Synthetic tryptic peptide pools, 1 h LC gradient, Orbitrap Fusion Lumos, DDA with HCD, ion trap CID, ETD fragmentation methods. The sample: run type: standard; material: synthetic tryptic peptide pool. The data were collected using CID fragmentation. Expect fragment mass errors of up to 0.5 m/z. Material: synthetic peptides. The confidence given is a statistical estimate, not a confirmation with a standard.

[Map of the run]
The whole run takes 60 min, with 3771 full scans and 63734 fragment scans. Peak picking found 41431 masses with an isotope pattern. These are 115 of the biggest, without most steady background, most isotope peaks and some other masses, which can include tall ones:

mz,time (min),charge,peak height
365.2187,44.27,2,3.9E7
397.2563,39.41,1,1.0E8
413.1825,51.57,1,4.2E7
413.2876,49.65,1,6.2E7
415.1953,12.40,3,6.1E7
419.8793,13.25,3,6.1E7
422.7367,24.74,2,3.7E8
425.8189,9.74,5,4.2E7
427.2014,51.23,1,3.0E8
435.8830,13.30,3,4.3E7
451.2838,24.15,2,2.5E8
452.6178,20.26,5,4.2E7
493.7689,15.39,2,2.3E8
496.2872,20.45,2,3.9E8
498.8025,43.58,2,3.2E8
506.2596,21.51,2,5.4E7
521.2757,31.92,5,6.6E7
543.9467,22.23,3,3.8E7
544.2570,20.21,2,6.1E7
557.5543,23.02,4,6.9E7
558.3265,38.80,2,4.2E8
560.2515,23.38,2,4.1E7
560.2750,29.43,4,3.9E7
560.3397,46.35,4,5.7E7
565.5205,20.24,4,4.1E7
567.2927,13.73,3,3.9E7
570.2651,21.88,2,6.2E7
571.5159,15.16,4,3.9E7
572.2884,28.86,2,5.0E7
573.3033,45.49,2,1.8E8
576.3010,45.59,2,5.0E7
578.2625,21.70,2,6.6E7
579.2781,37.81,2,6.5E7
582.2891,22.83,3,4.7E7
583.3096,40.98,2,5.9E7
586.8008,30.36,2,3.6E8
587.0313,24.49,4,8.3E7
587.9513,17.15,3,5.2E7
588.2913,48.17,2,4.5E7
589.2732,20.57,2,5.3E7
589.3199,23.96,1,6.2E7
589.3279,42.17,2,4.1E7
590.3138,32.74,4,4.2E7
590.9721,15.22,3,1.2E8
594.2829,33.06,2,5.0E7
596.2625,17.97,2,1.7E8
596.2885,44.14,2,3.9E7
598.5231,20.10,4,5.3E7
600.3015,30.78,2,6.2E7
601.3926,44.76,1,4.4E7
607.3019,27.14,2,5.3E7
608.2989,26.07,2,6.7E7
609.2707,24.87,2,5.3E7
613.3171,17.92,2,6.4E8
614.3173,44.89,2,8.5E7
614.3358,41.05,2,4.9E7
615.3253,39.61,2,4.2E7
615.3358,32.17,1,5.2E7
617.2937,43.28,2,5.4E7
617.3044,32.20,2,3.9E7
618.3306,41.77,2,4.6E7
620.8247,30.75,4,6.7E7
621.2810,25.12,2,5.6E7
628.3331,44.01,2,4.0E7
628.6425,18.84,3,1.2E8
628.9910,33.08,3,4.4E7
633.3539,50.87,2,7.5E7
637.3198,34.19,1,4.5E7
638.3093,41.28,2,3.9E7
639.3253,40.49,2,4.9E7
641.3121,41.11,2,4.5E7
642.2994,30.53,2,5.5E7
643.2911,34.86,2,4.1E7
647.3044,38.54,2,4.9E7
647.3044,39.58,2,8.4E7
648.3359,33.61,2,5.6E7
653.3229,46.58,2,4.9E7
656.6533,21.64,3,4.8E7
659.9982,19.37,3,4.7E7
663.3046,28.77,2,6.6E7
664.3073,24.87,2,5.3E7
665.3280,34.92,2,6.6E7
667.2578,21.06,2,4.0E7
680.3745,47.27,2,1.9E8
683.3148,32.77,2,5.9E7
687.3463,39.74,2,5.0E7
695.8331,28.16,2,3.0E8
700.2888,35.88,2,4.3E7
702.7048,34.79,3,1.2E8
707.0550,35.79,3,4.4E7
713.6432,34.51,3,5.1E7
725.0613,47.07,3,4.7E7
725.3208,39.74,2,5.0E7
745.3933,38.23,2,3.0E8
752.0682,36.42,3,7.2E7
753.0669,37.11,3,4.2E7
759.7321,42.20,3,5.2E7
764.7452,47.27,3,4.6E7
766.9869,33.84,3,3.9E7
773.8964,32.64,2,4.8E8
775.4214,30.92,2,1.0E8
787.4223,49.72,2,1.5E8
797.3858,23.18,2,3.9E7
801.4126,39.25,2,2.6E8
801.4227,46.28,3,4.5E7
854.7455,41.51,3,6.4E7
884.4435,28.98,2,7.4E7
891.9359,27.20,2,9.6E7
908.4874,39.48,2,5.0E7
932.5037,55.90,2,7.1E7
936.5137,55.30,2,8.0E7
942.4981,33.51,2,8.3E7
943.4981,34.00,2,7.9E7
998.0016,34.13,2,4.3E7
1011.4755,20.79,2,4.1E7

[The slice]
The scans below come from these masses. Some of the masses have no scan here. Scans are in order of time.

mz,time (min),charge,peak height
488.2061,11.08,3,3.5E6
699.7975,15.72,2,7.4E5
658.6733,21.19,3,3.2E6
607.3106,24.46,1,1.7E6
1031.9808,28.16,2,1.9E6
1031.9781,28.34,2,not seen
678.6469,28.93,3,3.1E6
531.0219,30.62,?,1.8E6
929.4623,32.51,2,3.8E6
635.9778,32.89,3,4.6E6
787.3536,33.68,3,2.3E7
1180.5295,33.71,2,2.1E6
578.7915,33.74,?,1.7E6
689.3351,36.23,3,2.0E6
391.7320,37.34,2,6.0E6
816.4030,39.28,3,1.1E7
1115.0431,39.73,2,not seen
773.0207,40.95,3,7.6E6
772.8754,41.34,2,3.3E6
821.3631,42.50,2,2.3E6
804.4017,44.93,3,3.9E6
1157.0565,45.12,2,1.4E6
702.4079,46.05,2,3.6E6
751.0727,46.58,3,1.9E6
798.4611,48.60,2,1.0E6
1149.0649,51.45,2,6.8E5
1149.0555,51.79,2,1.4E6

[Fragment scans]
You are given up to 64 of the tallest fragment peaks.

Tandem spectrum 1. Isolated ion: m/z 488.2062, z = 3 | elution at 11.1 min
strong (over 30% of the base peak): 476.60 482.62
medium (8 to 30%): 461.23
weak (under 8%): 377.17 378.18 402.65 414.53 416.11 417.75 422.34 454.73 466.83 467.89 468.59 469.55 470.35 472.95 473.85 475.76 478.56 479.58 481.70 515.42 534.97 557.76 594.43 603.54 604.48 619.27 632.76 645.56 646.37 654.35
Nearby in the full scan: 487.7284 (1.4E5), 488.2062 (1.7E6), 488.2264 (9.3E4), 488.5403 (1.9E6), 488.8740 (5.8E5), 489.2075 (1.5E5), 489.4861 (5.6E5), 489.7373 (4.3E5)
Peaks accounted for: 534.97 y9^2; 603.54 y10^2 +H; 466.83 b8^2; 482.62 parent-H2O^3
Match: QEHPHTDSDLM[+15.9949]H (near certain)

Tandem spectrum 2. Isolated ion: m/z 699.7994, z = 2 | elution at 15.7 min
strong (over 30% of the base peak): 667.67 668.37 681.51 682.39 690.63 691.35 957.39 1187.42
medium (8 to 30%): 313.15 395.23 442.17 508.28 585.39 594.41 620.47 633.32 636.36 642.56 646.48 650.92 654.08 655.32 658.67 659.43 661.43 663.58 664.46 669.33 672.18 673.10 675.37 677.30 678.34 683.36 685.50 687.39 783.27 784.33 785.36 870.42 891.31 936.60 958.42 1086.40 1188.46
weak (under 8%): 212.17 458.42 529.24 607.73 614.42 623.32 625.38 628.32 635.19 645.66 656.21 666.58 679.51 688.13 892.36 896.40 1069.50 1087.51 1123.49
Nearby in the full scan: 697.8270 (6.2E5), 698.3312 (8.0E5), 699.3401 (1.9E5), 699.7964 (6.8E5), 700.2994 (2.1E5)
Peaks accounted for: 395.23 y3 +M[+15.9949]TK; 508.28 y4 +L; 623.32 y5 +D; 783.27 y6 +C[+57.0215]; 870.42 y7 +S; 957.39 y8 +S; 1086.40 y9 +E; 1187.42 y10 +T; 594.41 y10^2; 212.17 b2 +PN; 313.15 b3 +T; 442.17 b4 +E; 529.24 b5 +S; 891.31 b8 +SC[+57.0215]D; 1069.50 y9-NH3; 585.39 y10-H2O^2; 1123.49 a10; 690.63 parent-H2O^2; 892.36 b8+i; 958.42 y8+i; 1087.51 y9+i; 1188.46 y10+i
Match: PNTESSC[+57.0215]DLM[+15.9949]TK (near certain)

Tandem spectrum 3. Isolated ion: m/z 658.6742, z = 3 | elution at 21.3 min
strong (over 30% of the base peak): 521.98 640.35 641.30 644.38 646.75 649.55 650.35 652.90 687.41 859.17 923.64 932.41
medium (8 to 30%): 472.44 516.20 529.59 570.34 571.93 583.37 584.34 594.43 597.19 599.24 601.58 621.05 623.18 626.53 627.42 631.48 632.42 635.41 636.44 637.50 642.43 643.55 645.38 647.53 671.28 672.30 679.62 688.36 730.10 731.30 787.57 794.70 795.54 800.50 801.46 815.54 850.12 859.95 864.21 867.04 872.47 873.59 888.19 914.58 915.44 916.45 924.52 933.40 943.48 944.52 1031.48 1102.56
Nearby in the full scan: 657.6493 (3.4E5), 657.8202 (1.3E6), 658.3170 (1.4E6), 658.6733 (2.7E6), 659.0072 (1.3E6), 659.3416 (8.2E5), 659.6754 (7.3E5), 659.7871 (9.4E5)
Peaks accounted for: 687.41 y6; 815.54 y7 +K; 872.47 y8 +G; 943.48 y9 +A; 472.44 y9^2; 521.98 y10^2 +V; 679.62 y13^2 +SID; 730.10 y14^2 +T; 794.70 y15^2 +E; 859.17 y16^2 +E; 923.64 y17^2 +E; 932.41 b8; 1031.48 b9 +V; 1102.56 b10 +A; 644.38 b12^2 +GK; 864.21 b16^2; 599.24 b5-H2O; 516.20 b4 or b9^2; 914.58 b17^2 or y17-H2O^2; 652.90 parent-H2O^3; 688.36 y6+i; 933.40 b8+i
Match: KEEETSIDVAGKPNEVTK (near certain)

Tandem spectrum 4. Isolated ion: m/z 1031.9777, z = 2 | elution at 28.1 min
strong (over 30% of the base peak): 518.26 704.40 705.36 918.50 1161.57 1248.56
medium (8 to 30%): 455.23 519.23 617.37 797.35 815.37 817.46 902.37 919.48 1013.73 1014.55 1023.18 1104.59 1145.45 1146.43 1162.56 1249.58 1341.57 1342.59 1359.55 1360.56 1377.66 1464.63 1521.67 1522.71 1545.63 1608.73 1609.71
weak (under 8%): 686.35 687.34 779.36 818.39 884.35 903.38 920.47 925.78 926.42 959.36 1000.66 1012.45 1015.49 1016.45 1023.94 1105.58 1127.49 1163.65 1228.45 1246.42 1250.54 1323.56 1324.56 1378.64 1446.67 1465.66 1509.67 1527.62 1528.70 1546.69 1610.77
Peaks accounted for: 518.26 y4; 617.37 y5 +V; 704.40 y6 +S; 817.46 y7 +I; 918.50 y8 +T; 1104.59 y10 +AD; 1161.57 y11 +G; 1248.56 y12 +S; 1377.66 y13 +E; 1464.63 y14 +S; 1521.67 y15 +G; 1608.73 y16 +S; 455.23 b4; 815.37 b8; 902.37 b9 +S; 959.36 b10 +G; 1145.45 b12 +AD; 1246.42 b13 +T; 1359.55 b14 +I; 1545.63 b16 +SV; 687.34 y6-NH3; 797.35 b8-H2O; 884.35 b9-H2O; 1012.45 b11-H2O; 1127.49 b12-H2O; 1228.45 b13-H2O; 1341.57 b14-H2O; 1527.62 b16-H2O; 1023.18 parent-H2O^2; 519.23 y4+i; 705.36 y6+i; 818.39 y7+i; 903.38 b9+i; 919.48 y8+i; 1105.58 y10+i; 1146.43 b12+i; 1162.56 y11+i; 1249.58 y12+i; 1342.59 b14-H2O+i; 1360.56 b14+i; 1378.64 y13+i; 1465.66 y14+i; 1522.71 y15+i; 1546.69 b16+i; 1609.71 y16+i
Match: PDLESGSESGADTISVNQTR (near certain)

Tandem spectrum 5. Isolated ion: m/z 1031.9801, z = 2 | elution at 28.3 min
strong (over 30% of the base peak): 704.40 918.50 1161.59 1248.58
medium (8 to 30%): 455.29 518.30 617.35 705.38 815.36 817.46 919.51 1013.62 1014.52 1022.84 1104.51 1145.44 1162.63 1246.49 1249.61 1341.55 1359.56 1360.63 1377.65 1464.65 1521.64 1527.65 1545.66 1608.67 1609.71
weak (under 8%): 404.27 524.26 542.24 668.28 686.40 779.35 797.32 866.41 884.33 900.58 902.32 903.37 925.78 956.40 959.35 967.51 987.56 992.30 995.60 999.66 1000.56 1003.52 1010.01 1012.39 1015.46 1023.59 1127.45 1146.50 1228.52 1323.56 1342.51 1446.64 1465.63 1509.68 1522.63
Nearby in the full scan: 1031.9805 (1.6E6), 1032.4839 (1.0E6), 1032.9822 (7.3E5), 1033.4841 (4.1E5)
The same precursor as scan 4 and at about the same time. Recurring here: scan 4's y8, y10, y11, y12, y13, y14, y15 and y16.
Peaks accounted for: 404.27 y3 +QTR; 518.30 y4 +N; 617.35 y5 +V; 704.40 y6 +S; 817.46 y7 +I; 918.50 y8 +T; 1104.51 y10 +AD; 1161.59 y11 +G; 1248.58 y12 +S; 1377.65 y13 +E; 1464.65 y14 +S; 1521.64 y15 +G; 1608.67 y16 +S; 455.29 b4; 542.24 b5 +S; 815.36 b8 +GSE; 902.32 b9 +S; 959.35 b10 +G; 1145.44 b12 +AD; 1246.49 b13 +T; 1359.56 b14 +I; 1545.66 b16 +SV; 900.58 y8-H2O; 524.26 b5-H2O; 668.28 b7-H2O; 797.32 b8-H2O; 884.33 b9-H2O; 1012.39 b11-H2O; 1127.45 b12-H2O; 1228.52 b13-H2O; 1341.55 b14-H2O; 1527.65 b16-H2O; 1022.84 parent-H2O^2; 705.38 y6+i; 903.37 b9+i; 919.51 y8+i; 1146.50 b12+i; 1162.63 y11+i; 1249.61 y12+i; 1342.51 b14-H2O+i; 1465.63 y14+i; 1522.63 y15+i; 1609.71 y16+i
Match: PDLESGSESGADTISVNQTR (near certain)

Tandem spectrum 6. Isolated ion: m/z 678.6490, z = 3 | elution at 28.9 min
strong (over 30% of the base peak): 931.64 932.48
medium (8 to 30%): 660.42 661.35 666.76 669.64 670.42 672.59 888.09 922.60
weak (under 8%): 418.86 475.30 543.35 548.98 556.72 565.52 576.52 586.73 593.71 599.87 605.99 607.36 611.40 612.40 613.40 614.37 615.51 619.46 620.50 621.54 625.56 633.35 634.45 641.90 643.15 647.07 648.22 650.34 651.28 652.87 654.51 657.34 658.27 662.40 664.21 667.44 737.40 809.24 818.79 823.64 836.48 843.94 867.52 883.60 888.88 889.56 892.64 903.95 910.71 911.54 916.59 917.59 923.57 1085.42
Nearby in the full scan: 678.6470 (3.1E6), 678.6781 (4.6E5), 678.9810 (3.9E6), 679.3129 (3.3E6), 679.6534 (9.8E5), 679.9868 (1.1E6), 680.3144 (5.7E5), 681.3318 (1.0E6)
Peaks accounted for: 809.24 y8; 1085.42 y10 +M[+15.9949]E; 737.40 b8; 836.48 b9 +V; 888.09 b17^2; 931.64 b18^2 +S; 922.60 b18-H2O^2
Match: HILDGGSGVIM[+15.9949]EHPGEESPG (near certain)

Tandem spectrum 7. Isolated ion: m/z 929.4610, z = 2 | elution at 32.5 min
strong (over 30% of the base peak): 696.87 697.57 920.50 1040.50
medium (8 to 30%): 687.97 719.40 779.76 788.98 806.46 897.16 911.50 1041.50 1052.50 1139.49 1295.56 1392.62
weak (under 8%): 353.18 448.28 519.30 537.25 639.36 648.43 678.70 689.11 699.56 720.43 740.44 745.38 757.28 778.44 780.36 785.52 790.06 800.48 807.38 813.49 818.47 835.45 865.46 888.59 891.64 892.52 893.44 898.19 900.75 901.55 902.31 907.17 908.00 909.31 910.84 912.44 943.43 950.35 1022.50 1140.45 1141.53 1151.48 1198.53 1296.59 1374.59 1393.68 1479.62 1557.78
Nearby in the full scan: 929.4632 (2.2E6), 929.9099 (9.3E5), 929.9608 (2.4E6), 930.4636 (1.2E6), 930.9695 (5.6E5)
Peaks accounted for: 719.40 y7; 806.46 y8 +S; 943.43 y9 +H; 1040.50 y10 +P; 1141.53 y11 +T; 1198.53 y12 +G; 1295.56 y13 +P; 648.43 y13^2; 1392.62 y14 +P; 696.87 y14^2; 1479.62 y15 +S; 740.44 y15^2; 788.98 y16^2 +P; 818.47 b9; 1052.50 b11 +PH; 1139.49 b12 +S; 1557.78 b16; 1022.50 y10-H2O; 1374.59 y14-H2O; 687.97 y14-H2O^2; 448.28 b5-H2O; 800.48 b9-H2O; 779.76 b16^2 or y16-H2O^2; 920.50 parent-H2O^2; 720.43 y7+i; 807.38 y8+i; 1041.50 y10+i; 1140.45 b12+i; 1296.59 y13+i; 1393.68 y14+i
Match: [-17.0265]-QGLPSPPGTPHSPSYAGPK (near certain)

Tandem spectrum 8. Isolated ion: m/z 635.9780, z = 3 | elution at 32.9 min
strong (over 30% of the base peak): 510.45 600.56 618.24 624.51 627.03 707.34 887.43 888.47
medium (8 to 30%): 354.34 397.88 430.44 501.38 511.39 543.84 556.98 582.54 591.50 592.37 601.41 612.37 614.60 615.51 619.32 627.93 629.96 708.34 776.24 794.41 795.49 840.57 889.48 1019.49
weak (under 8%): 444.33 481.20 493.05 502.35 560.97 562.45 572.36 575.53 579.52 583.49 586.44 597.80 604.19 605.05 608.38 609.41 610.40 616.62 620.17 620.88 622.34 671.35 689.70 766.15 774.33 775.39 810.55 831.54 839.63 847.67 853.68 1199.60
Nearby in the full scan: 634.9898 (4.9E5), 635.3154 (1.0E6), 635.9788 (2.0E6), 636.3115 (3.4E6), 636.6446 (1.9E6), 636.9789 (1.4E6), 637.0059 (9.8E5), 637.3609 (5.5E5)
Peaks accounted for: 481.20 y4; 707.34 y6 +PE; 354.34 y6^2; 794.41 y7 +S; 397.88 y7^2; 1019.49 y9 +PQ; 510.45 y9^2; 840.57 y14^2; 774.33 b6; 887.43 b7 +I; 444.33 b7^2; 493.05 b8^2 +P; 556.98 b9^2 +Q; 1199.60 b10 +S; 600.56 b10^2; 776.24 y7-H2O; 501.38 y9-H2O^2; 591.50 b10-H2O^2; 629.96 parent-H2O^3; 708.34 y6+i; 888.47 b7+i
Match: LISHC[+57.0215]YIPQSPEPDLH (near certain)

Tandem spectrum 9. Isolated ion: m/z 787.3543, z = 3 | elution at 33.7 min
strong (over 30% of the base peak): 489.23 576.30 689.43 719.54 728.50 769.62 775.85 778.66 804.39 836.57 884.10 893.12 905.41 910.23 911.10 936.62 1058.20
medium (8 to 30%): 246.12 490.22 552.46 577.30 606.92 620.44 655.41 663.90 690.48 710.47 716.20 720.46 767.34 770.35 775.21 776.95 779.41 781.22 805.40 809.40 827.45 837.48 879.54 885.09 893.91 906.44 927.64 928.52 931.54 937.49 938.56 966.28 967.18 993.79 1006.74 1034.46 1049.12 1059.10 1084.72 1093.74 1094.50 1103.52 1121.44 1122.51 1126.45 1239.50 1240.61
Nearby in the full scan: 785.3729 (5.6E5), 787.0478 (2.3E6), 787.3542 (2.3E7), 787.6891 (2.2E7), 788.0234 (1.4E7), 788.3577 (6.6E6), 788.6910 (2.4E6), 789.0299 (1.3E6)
Peaks accounted for: 246.12 y2 +AR; 489.23 y4 +NE; 576.30 y5 +S; 689.43 y6 +I; 804.39 y7 +D; 905.41 y8 +T; 1034.46 y9 +E; 1121.44 y10 +S; 809.40 b7; 1126.45 b10 +SDD; 1239.50 b11 +L; 620.44 b11^2; 663.90 b12^2 +S; 728.50 b13^2 +E; 778.66 b14^2 +T; 836.57 b15^2 +D; 893.12 b16^2 +I; 936.62 b17^2 +S; 1058.20 b19^2 +NE; 1093.74 b20^2 +A; 1103.52 y10-H2O; 719.54 b13-H2O^2; 827.45 b15-H2O^2; 884.10 b16-H2O^2; 927.64 b17-H2O^2; 1049.12 b19-H2O^2; 490.22 y4+i; 577.30 y5+i; 690.48 y6+i; 805.40 y7+i; 906.44 y8+i; 1122.51 y10+i; 1240.61 b11+i
Match: DLDTHQVSDDLSETDISNEAR (near certain)

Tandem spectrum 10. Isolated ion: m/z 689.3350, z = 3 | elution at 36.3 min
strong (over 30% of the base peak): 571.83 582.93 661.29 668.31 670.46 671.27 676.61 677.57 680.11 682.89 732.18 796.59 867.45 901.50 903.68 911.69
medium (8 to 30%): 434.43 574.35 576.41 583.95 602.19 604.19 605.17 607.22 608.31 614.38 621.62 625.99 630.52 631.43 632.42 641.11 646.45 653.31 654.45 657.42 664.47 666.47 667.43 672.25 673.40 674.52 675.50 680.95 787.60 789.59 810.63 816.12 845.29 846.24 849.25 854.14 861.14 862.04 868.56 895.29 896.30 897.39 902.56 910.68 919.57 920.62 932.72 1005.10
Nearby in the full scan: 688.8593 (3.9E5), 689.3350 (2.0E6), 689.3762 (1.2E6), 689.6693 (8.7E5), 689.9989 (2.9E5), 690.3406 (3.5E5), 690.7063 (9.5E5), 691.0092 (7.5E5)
Peaks accounted for: 676.61 y6; 901.50 y8 +PQ; 576.41 y10^2 +HL; 625.99 y11^2 +V; 732.18 y13^2 +PD; 796.59 y14^2 +E; 861.14 y15^2 +E; 911.69 y16^2 +T; 604.19 b5; 897.39 b8-H2O; 902.56 y8+i
Match: DETEEPDVHLPQPYAVAR (near certain)

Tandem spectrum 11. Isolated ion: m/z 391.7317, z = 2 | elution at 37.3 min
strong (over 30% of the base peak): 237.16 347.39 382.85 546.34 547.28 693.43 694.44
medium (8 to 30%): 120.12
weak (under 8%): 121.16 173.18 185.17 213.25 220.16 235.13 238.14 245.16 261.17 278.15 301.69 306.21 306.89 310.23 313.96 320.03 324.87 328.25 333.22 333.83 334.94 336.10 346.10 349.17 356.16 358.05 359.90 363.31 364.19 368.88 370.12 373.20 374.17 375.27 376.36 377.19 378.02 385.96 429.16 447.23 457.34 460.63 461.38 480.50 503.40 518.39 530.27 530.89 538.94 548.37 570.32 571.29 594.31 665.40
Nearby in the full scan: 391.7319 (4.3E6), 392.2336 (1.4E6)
Peaks accounted for: 336.10 y3 +VFA; 546.34 y5 +PL; 447.23 b4; 693.43 b6 +VF; 347.39 b6^2; 306.21 a3; 237.16 y2 or b2; 382.85 parent-H2O^2; 120.12 imm. F; 547.28 y5+i; 694.44 b6+i
Match: VHPLVFA (very likely)

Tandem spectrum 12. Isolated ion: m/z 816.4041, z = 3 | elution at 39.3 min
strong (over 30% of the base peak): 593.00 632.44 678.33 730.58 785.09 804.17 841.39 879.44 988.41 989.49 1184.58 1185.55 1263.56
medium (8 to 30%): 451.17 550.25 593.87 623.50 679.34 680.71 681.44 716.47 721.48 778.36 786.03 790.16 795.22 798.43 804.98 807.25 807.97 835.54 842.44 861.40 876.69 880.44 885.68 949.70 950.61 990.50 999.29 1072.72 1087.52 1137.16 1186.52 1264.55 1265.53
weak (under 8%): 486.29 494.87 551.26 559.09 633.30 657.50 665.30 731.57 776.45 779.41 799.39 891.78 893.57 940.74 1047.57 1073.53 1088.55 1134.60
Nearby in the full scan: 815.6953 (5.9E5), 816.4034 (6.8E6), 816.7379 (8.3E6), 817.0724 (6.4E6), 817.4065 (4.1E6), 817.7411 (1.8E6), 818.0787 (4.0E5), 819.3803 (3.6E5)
Peaks accounted for: 451.17 y3 +M[+15.9949]ER; 550.25 y4 +V; 678.33 y5 +Q; 841.39 y6 +Y; 988.41 y7 +F; 494.87 y7^2; 1087.52 y8 +V; 1184.58 y9 +P; 593.00 y9^2; 657.50 y10^2 +E; 785.09 y13^2 +PAS; 835.54 y14^2 +T; 891.78 y15^2 +L; 665.30 b6; 778.36 b7 +L; 879.44 b8 +T; 1047.57 b10 +PA; 1134.60 b11 +S; 1263.56 b12 +E; 632.44 b12^2; 680.71 b13^2 +P; 730.58 b14^2 +V; 804.17 b15^2 +F; 885.68 b16^2 +Y; 949.70 b17^2 +Q; 999.29 b18^2 +V; 1072.72 b19^2 +M[+15.9949]; 1137.16 b20^2 +E; 861.40 b8-H2O; 623.50 b12-H2O^2; 721.48 b14-H2O^2; 551.26 y4+i; 679.34 y5+i; 779.41 b7+i; 842.44 y6+i; 880.44 b8+i; 989.49 y7+i; 1088.55 y8+i; 1185.55 y9+i; 1264.55 b12+i
Match: PSETHILTPASEPVFYQVM[+15.9949]ER (near certain)

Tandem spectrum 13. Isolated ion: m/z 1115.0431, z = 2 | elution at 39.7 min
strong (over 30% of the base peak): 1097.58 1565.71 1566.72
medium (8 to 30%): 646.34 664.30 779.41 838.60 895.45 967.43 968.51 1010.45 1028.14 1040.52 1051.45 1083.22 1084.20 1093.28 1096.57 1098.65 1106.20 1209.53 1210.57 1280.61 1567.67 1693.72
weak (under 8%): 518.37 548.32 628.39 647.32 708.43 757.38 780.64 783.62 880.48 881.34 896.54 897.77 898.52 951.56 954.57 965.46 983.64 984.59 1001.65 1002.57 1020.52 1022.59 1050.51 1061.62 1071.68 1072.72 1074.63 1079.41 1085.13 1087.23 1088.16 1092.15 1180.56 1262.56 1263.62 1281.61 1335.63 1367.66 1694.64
Peaks accounted for: 548.32 y6; 708.43 y7 +C[+57.0215]; 779.41 y8 +A; 880.48 y9 +T; 967.43 y10 +S; 1096.57 y11 +E; 1209.53 y12 +L; 1280.61 y13 +A; 1367.66 y14 +S; 1565.71 y16 +PT; 1693.72 y17 +Q; 954.57 y19^2 +LT; 1028.14 y20^2 +F; 1071.68 y21^2 +S; 664.30 b6; 1020.52 b10; 1079.41 y11-NH3; 838.60 y17-H2O^2; 518.37 b5-H2O; 646.34 b6-H2O; 1002.57 b10-H2O; 1106.20 parent-H2O^2; 968.51 y10+i; 1210.57 y12+i; 1281.61 y13+i; 1566.72 y16+i; 1694.64 y17+i
Match: SSFLTQPTSALESTAC[+57.0215]GSASVK (near certain)

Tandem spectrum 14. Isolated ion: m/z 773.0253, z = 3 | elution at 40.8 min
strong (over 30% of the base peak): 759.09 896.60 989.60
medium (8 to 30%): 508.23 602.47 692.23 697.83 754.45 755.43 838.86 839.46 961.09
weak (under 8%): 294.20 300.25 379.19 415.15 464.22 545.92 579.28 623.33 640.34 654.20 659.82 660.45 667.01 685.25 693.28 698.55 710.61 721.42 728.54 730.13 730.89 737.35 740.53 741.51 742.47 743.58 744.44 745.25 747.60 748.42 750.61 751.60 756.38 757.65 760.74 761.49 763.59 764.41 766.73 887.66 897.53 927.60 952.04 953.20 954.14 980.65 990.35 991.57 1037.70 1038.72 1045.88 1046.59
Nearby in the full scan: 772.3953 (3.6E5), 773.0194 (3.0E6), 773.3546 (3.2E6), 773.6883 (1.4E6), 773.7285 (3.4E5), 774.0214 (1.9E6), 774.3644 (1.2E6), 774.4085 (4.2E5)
Peaks accounted for: 464.22 y3 +EC[+57.0215]R; 579.28 y4 +D; 692.23 y5 +I; 602.47 y9^2; 667.01 y10^2 +E; 759.09 y12^2 +PS; 838.86 y13^2 +C[+57.0215]; 896.60 y14^2 +D; 961.09 y15^2 +E; 989.60 y16^2 +G; 697.83 y17^3 +L; 508.23 b5-H2O; 693.28 y5+i
Match: EPLGEDC[+57.0215]PSELREIIDEC[+57.0215]R (very likely)

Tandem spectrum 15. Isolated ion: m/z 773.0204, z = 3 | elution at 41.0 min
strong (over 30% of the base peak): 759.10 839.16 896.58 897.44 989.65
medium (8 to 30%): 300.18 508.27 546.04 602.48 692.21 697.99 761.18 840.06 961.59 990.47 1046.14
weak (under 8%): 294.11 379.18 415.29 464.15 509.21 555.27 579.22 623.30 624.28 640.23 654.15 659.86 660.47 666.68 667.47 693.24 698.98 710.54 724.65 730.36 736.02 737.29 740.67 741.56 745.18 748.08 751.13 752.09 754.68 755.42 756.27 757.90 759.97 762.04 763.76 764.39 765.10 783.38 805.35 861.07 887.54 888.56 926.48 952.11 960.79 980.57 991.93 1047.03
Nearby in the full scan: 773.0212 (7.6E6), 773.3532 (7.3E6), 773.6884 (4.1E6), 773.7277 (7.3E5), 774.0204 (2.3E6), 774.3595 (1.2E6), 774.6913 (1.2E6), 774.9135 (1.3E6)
The same precursor as scan 14 and at about the same time. Recurring here: that scan's y4, y5, y9^2, y12^2, y13^2, y14^2, y16^2 and y17^3.
Peaks accounted for: 464.15 y3 +EC[+57.0215]R; 579.22 y4 +D; 692.21 y5 +I; 805.35 y6 +I; 546.04 y8^2 +RE; 602.48 y9^2 +L; 710.54 y11^2 +SE; 759.10 y12^2 +P; 839.16 y13^2 +C[+57.0215]; 896.58 y14^2 +D; 989.65 y16^2 +GE; 1046.14 y17^2 +L; 697.99 y17^3; 379.18 b4-H2O; 508.27 b5-H2O; 623.30 b6-H2O; 509.21 b5-H2O+i; 624.28 b6-H2O+i; 693.24 y5+i
Match: EPLGEDC[+57.0215]PSELREIIDEC[+57.0215]R (near certain)

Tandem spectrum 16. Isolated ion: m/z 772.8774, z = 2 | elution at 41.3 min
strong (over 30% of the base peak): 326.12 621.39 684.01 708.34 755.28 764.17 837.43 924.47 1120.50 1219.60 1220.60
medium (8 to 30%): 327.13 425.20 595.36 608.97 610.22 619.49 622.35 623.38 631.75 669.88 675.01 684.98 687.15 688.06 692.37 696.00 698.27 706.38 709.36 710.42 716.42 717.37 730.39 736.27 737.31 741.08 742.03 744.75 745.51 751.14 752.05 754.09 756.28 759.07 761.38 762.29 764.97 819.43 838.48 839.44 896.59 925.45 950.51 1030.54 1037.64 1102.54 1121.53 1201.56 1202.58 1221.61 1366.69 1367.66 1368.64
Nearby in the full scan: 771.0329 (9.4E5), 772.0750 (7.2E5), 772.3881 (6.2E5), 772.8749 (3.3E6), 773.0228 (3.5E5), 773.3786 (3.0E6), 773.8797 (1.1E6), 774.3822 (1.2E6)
Peaks accounted for: 326.12 y2 +FC[+57.0215]; 425.20 y3 +V; 621.39 y5 +PV; 708.34 y6 +S; 950.51 y8 +LE; 595.36 b5; 924.47 b8 +LES; 1120.50 b10 +PV; 1219.60 b11 +V; 1366.69 b12 +F; 684.01 b12^2; 819.43 b7-H2O; 1102.54 b10-H2O; 1201.56 b11-H2O; 837.43 y7 or b7; 764.17 parent-H2O^2; 622.35 y5+i; 709.36 y6+i; 925.45 b8+i; 1121.53 b10+i; 1220.60 b11+i; 1367.66 b12+i
Match: EHLSQLESPVVFC[+57.0215] (near certain)

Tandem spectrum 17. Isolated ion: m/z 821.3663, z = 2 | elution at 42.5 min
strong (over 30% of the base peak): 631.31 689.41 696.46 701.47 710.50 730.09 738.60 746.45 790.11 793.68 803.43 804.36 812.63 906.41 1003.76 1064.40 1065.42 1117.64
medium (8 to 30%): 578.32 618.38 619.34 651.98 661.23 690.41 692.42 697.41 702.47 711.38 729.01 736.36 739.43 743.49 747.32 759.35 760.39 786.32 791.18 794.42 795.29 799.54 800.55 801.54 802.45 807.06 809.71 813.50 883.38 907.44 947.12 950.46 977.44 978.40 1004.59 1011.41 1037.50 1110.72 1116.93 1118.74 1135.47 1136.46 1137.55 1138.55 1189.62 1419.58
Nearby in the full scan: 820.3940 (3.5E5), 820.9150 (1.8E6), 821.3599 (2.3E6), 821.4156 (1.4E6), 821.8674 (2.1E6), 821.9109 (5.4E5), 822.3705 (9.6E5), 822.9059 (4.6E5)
Peaks accounted for: 631.31 y6; 759.35 y7 +Q; 906.41 y8 +F; 977.44 y9 +A; 1064.40 y10 +S; 1135.47 y11 +A; 578.32 b5; 736.36 b7 +SA; 883.38 b8 +F; 1011.41 b9 +Q; 1419.58 b13; 710.50 b13^2; 812.63 parent-H2O^2; 760.39 y7+i; 907.44 y8+i; 978.40 y9+i; 1065.42 y10+i; 1136.46 y11+i
Match: LDDYASAFQGHDVGF (near certain)

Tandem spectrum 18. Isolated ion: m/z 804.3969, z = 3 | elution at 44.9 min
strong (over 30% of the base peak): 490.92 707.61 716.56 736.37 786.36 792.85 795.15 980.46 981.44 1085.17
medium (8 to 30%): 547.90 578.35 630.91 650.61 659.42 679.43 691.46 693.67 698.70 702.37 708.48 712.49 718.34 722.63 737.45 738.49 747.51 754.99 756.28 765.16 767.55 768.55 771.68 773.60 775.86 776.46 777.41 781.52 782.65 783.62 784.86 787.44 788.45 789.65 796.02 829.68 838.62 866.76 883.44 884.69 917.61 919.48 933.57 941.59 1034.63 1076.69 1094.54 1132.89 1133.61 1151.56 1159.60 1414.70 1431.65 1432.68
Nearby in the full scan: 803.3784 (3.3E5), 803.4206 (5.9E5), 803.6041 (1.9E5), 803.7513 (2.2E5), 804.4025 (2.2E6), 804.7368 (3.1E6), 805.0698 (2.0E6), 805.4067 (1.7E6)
Peaks accounted for: 578.35 y5; 679.43 y6 +T; 736.37 y7 +G; 883.44 y8 +F; 980.46 y9 +P; 490.92 y9^2; 1094.54 y10 +N; 547.90 y10^2; 1151.56 y11 +G; 941.59 y17^2; 1034.63 y18^2 +W; 1085.17 y19^2 +T; 1159.60 b9; 630.91 b10^2 +T; 659.42 b11^2 +G; 1431.65 b12 +N; 716.56 b12^2; 765.16 b13^2 +P; 838.62 b14^2 +F; 917.61 b16^2 +GT; 1076.69 b19^2 +SAC[+57.0215]; 718.34 y7-H2O; 707.61 b12-H2O^2; 737.45 y7+i; 981.44 y9+i; 1432.68 b12+i
Match: LETWLRSC[+57.0215]LTGNPFGTSAC[+57.0215]LK (very likely)

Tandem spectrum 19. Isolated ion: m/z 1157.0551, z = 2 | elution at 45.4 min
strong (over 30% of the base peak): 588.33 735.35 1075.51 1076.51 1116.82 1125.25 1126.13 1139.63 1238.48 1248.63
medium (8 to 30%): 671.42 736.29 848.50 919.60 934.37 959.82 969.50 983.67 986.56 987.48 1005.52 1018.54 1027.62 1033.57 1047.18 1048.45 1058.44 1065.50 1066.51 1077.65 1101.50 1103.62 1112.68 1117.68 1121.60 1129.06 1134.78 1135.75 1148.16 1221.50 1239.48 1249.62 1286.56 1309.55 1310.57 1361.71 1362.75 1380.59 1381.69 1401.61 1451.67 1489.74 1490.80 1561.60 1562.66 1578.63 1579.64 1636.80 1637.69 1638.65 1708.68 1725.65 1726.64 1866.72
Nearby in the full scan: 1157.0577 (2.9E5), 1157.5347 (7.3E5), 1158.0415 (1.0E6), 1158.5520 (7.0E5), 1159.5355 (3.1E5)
Peaks accounted for: 735.35 y6; 848.50 y7 +I; 1248.63 y11; 1361.71 y12 +I; 1489.74 y14 +GA; 1636.80 y15 +M[+15.9949]; 1866.72 y17 +DD; 983.67 y18^2 +V; 1065.50 b10; 1578.63 b15; 934.37 b9-H2O; 1148.16 parent-H2O^2; 736.29 y6+i; 1066.51 b10+i; 1249.62 y11+i; 1362.75 y12+i; 1490.80 y14+i; 1579.64 b15+i
Match: SPYVDDM[+15.9949]GAIGDEVITLNM[+15.9949]IK (very likely)

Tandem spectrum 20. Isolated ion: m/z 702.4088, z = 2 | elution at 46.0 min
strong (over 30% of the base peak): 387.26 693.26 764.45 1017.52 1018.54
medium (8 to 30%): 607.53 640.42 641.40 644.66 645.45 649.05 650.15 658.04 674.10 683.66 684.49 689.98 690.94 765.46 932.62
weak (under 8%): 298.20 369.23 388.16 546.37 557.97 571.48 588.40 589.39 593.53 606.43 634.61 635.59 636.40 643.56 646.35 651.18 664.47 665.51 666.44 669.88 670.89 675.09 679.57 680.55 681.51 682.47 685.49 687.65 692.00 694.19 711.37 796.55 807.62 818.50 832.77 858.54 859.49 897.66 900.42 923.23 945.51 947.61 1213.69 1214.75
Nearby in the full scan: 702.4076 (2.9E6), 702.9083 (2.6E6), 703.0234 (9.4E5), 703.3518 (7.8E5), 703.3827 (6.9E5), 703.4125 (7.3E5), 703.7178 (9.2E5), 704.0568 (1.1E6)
Peaks accounted for: 387.26 y4; 640.42 y7 +PGV; 711.37 y8 +A; 858.54 y9 +F; 546.37 b5; 764.45 b7 +FA; 1017.52 b10 +PGV; 1213.69 b12 +PV; 607.53 b12^2; 658.04 b13^2 +T; 369.23 y4-H2O; 900.42 b9-H2O; 649.05 b13-H2O^2; 388.16 y4+i; 641.40 y7+i; 765.46 b7+i; 1018.54 b10+i; 1214.75 b12+i
Match: VHPLVFAPGVPVTA (near certain)

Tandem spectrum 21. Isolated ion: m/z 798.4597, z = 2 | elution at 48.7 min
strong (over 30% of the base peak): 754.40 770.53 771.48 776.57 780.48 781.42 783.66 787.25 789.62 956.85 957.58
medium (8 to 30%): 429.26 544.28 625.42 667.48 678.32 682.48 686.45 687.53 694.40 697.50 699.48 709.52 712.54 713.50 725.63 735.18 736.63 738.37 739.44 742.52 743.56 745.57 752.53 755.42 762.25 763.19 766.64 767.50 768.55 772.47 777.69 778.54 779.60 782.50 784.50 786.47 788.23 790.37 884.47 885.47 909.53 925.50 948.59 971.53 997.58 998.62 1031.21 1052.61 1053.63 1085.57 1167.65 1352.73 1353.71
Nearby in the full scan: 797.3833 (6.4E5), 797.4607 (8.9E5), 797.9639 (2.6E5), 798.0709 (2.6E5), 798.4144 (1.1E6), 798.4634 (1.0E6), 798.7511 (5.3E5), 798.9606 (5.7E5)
Peaks accounted for: 429.26 y4; 544.28 y5 +D; 771.48 y7 +NI; 884.47 y8 +I; 997.58 y9 +L; 712.54 b7; 1052.61 b10 +INI; 1167.65 b11 +D; 754.40 y7-NH3; 694.40 b7-H2O; 789.62 parent-H2O^2; 772.47 y7+i; 885.47 y8+i; 998.62 y9+i; 1053.63 b10+i
Match: TVEGLVLINIDPNAK (long shot)

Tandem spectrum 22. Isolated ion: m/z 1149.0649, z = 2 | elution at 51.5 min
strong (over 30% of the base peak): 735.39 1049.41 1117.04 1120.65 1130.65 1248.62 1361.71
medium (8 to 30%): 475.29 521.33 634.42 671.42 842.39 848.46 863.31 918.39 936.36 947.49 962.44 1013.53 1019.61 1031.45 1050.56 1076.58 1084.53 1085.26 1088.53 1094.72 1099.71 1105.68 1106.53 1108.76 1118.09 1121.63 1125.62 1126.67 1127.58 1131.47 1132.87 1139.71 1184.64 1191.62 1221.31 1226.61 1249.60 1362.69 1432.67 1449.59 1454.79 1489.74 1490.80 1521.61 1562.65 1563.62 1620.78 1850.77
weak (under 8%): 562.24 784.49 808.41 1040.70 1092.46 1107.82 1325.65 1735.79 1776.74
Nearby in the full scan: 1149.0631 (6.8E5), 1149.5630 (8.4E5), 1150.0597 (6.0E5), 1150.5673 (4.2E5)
Relative to scan 19, the neutral mass is about 15.98 Da lighter. Shared peaks include scan 19's y6, y7, y11, y12 and y14. Moved by the same mass: that scan's b10 to 1049.41, b15 to 1562.65, y15 to 1620.78, y17 to 1850.77.
Peaks accounted for: 521.33 y4; 634.42 y5 +L; 735.39 y6 +T; 848.46 y7 +I; 947.49 y8 +V; 1076.58 y9 +E; 1191.62 y10 +D; 1248.62 y11 +G; 1361.71 y12 +I; 1432.67 y13 +A; 1489.74 y14 +G; 1620.78 y15 +M; 1735.79 y16 +D; 1850.77 y17 +D; 1105.68 y20^2 +PYV; 562.24 b5; 808.41 b7 +DM; 936.36 b9 +GA; 1049.41 b10 +I; 1106.53 b11 +G; 1449.59 b14 +DEV; 1562.65 b15 +I; 1776.74 b17 +TL; 918.39 b9-H2O; 1031.45 b10-H2O; 1088.53 b11-H2O; 1050.56 b10+i; 1249.60 y11+i; 1362.69 y12+i; 1490.80 y14+i; 1563.62 b15+i
Match: SPYVDDMGAIGDEVITLNM[+15.9949]IK (very likely)

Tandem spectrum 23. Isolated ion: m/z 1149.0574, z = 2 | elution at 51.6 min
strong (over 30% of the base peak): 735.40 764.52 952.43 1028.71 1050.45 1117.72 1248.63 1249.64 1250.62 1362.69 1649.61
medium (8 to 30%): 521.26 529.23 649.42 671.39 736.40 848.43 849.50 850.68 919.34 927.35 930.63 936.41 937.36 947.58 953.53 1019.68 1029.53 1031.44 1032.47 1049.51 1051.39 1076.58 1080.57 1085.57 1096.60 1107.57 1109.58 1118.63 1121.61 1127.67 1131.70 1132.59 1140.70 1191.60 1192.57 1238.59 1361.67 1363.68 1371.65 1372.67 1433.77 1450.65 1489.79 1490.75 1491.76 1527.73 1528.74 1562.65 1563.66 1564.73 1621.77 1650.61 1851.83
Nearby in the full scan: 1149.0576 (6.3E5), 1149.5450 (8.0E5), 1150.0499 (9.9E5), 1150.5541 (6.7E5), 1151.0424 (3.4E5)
The same precursor as scan 22 and at about the same time. Shared peaks include that scan's y6, y7, y8, y9, y10, y11, y12 and y14.
Peaks accounted for: 521.26 y4; 735.40 y6 +TL; 848.43 y7 +I; 947.58 y8 +V; 1076.58 y9 +E; 1191.60 y10 +D; 1248.63 y11 +G; 1361.67 y12 +I; 1489.79 y14 +GA; 936.41 b9; 1049.51 b10 +I; 1562.65 b15; 1031.44 b10-H2O; 736.40 y6+i; 1032.47 b10-H2O+i; 1192.57 y10+i
Match: SPYVDDMGAIGDEVITLNM[+15.9949]IK (very likely)

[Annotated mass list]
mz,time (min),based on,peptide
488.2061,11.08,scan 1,QEHPHTDSDLM[+15.9949]H
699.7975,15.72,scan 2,PNTESSC[+57.0215]DLM[+15.9949]TK
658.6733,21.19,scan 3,KEEETSIDVAGKPNEVTK
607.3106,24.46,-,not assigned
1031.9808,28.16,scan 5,PDLESGSESGADTISVNQTR
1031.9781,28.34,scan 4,PDLESGSESGADTISVNQTR
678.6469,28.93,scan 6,HILDGGSGVIM[+15.9949]EHPGEESPG
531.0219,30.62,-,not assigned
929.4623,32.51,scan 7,[-17.0265]-QGLPSPPGTPHSPSYAGPK
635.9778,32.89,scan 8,LISHC[+57.0215]YIPQSPEPDLH
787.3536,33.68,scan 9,DLDTHQVSDDLSETDISNEAR
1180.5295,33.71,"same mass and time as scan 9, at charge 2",DLDTHQVSDDLSETDISNEAR
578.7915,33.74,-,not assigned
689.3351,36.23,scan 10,DETEEPDVHLPQPYAVAR
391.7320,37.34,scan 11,VHPLVFA
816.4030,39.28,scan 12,PSETHILTPASEPVFYQVM[+15.9949]ER
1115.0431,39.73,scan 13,SSFLTQPTSALESTAC[+57.0215]GSASVK
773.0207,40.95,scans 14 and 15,EPLGEDC[+57.0215]PSELREIIDEC[+57.0215]R
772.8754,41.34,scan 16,EHLSQLESPVVFC[+57.0215]
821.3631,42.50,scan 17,LDDYASAFQGHDVGF
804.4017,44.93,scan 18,LETWLRSC[+57.0215]LTGNPFGTSAC[+57.0215]LK
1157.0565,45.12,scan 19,SPYVDDM[+15.9949]GAIGDEVITLNM[+15.9949]IK
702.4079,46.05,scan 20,VHPLVFAPGVPVTA
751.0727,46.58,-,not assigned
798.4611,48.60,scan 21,TVEGLVLINIDPNAK (only a guess)
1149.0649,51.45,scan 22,SPYVDDMGAIGDEVITLNM[+15.9949]IK
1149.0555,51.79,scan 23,SPYVDDMGAIGDEVITLNM[+15.9949]IK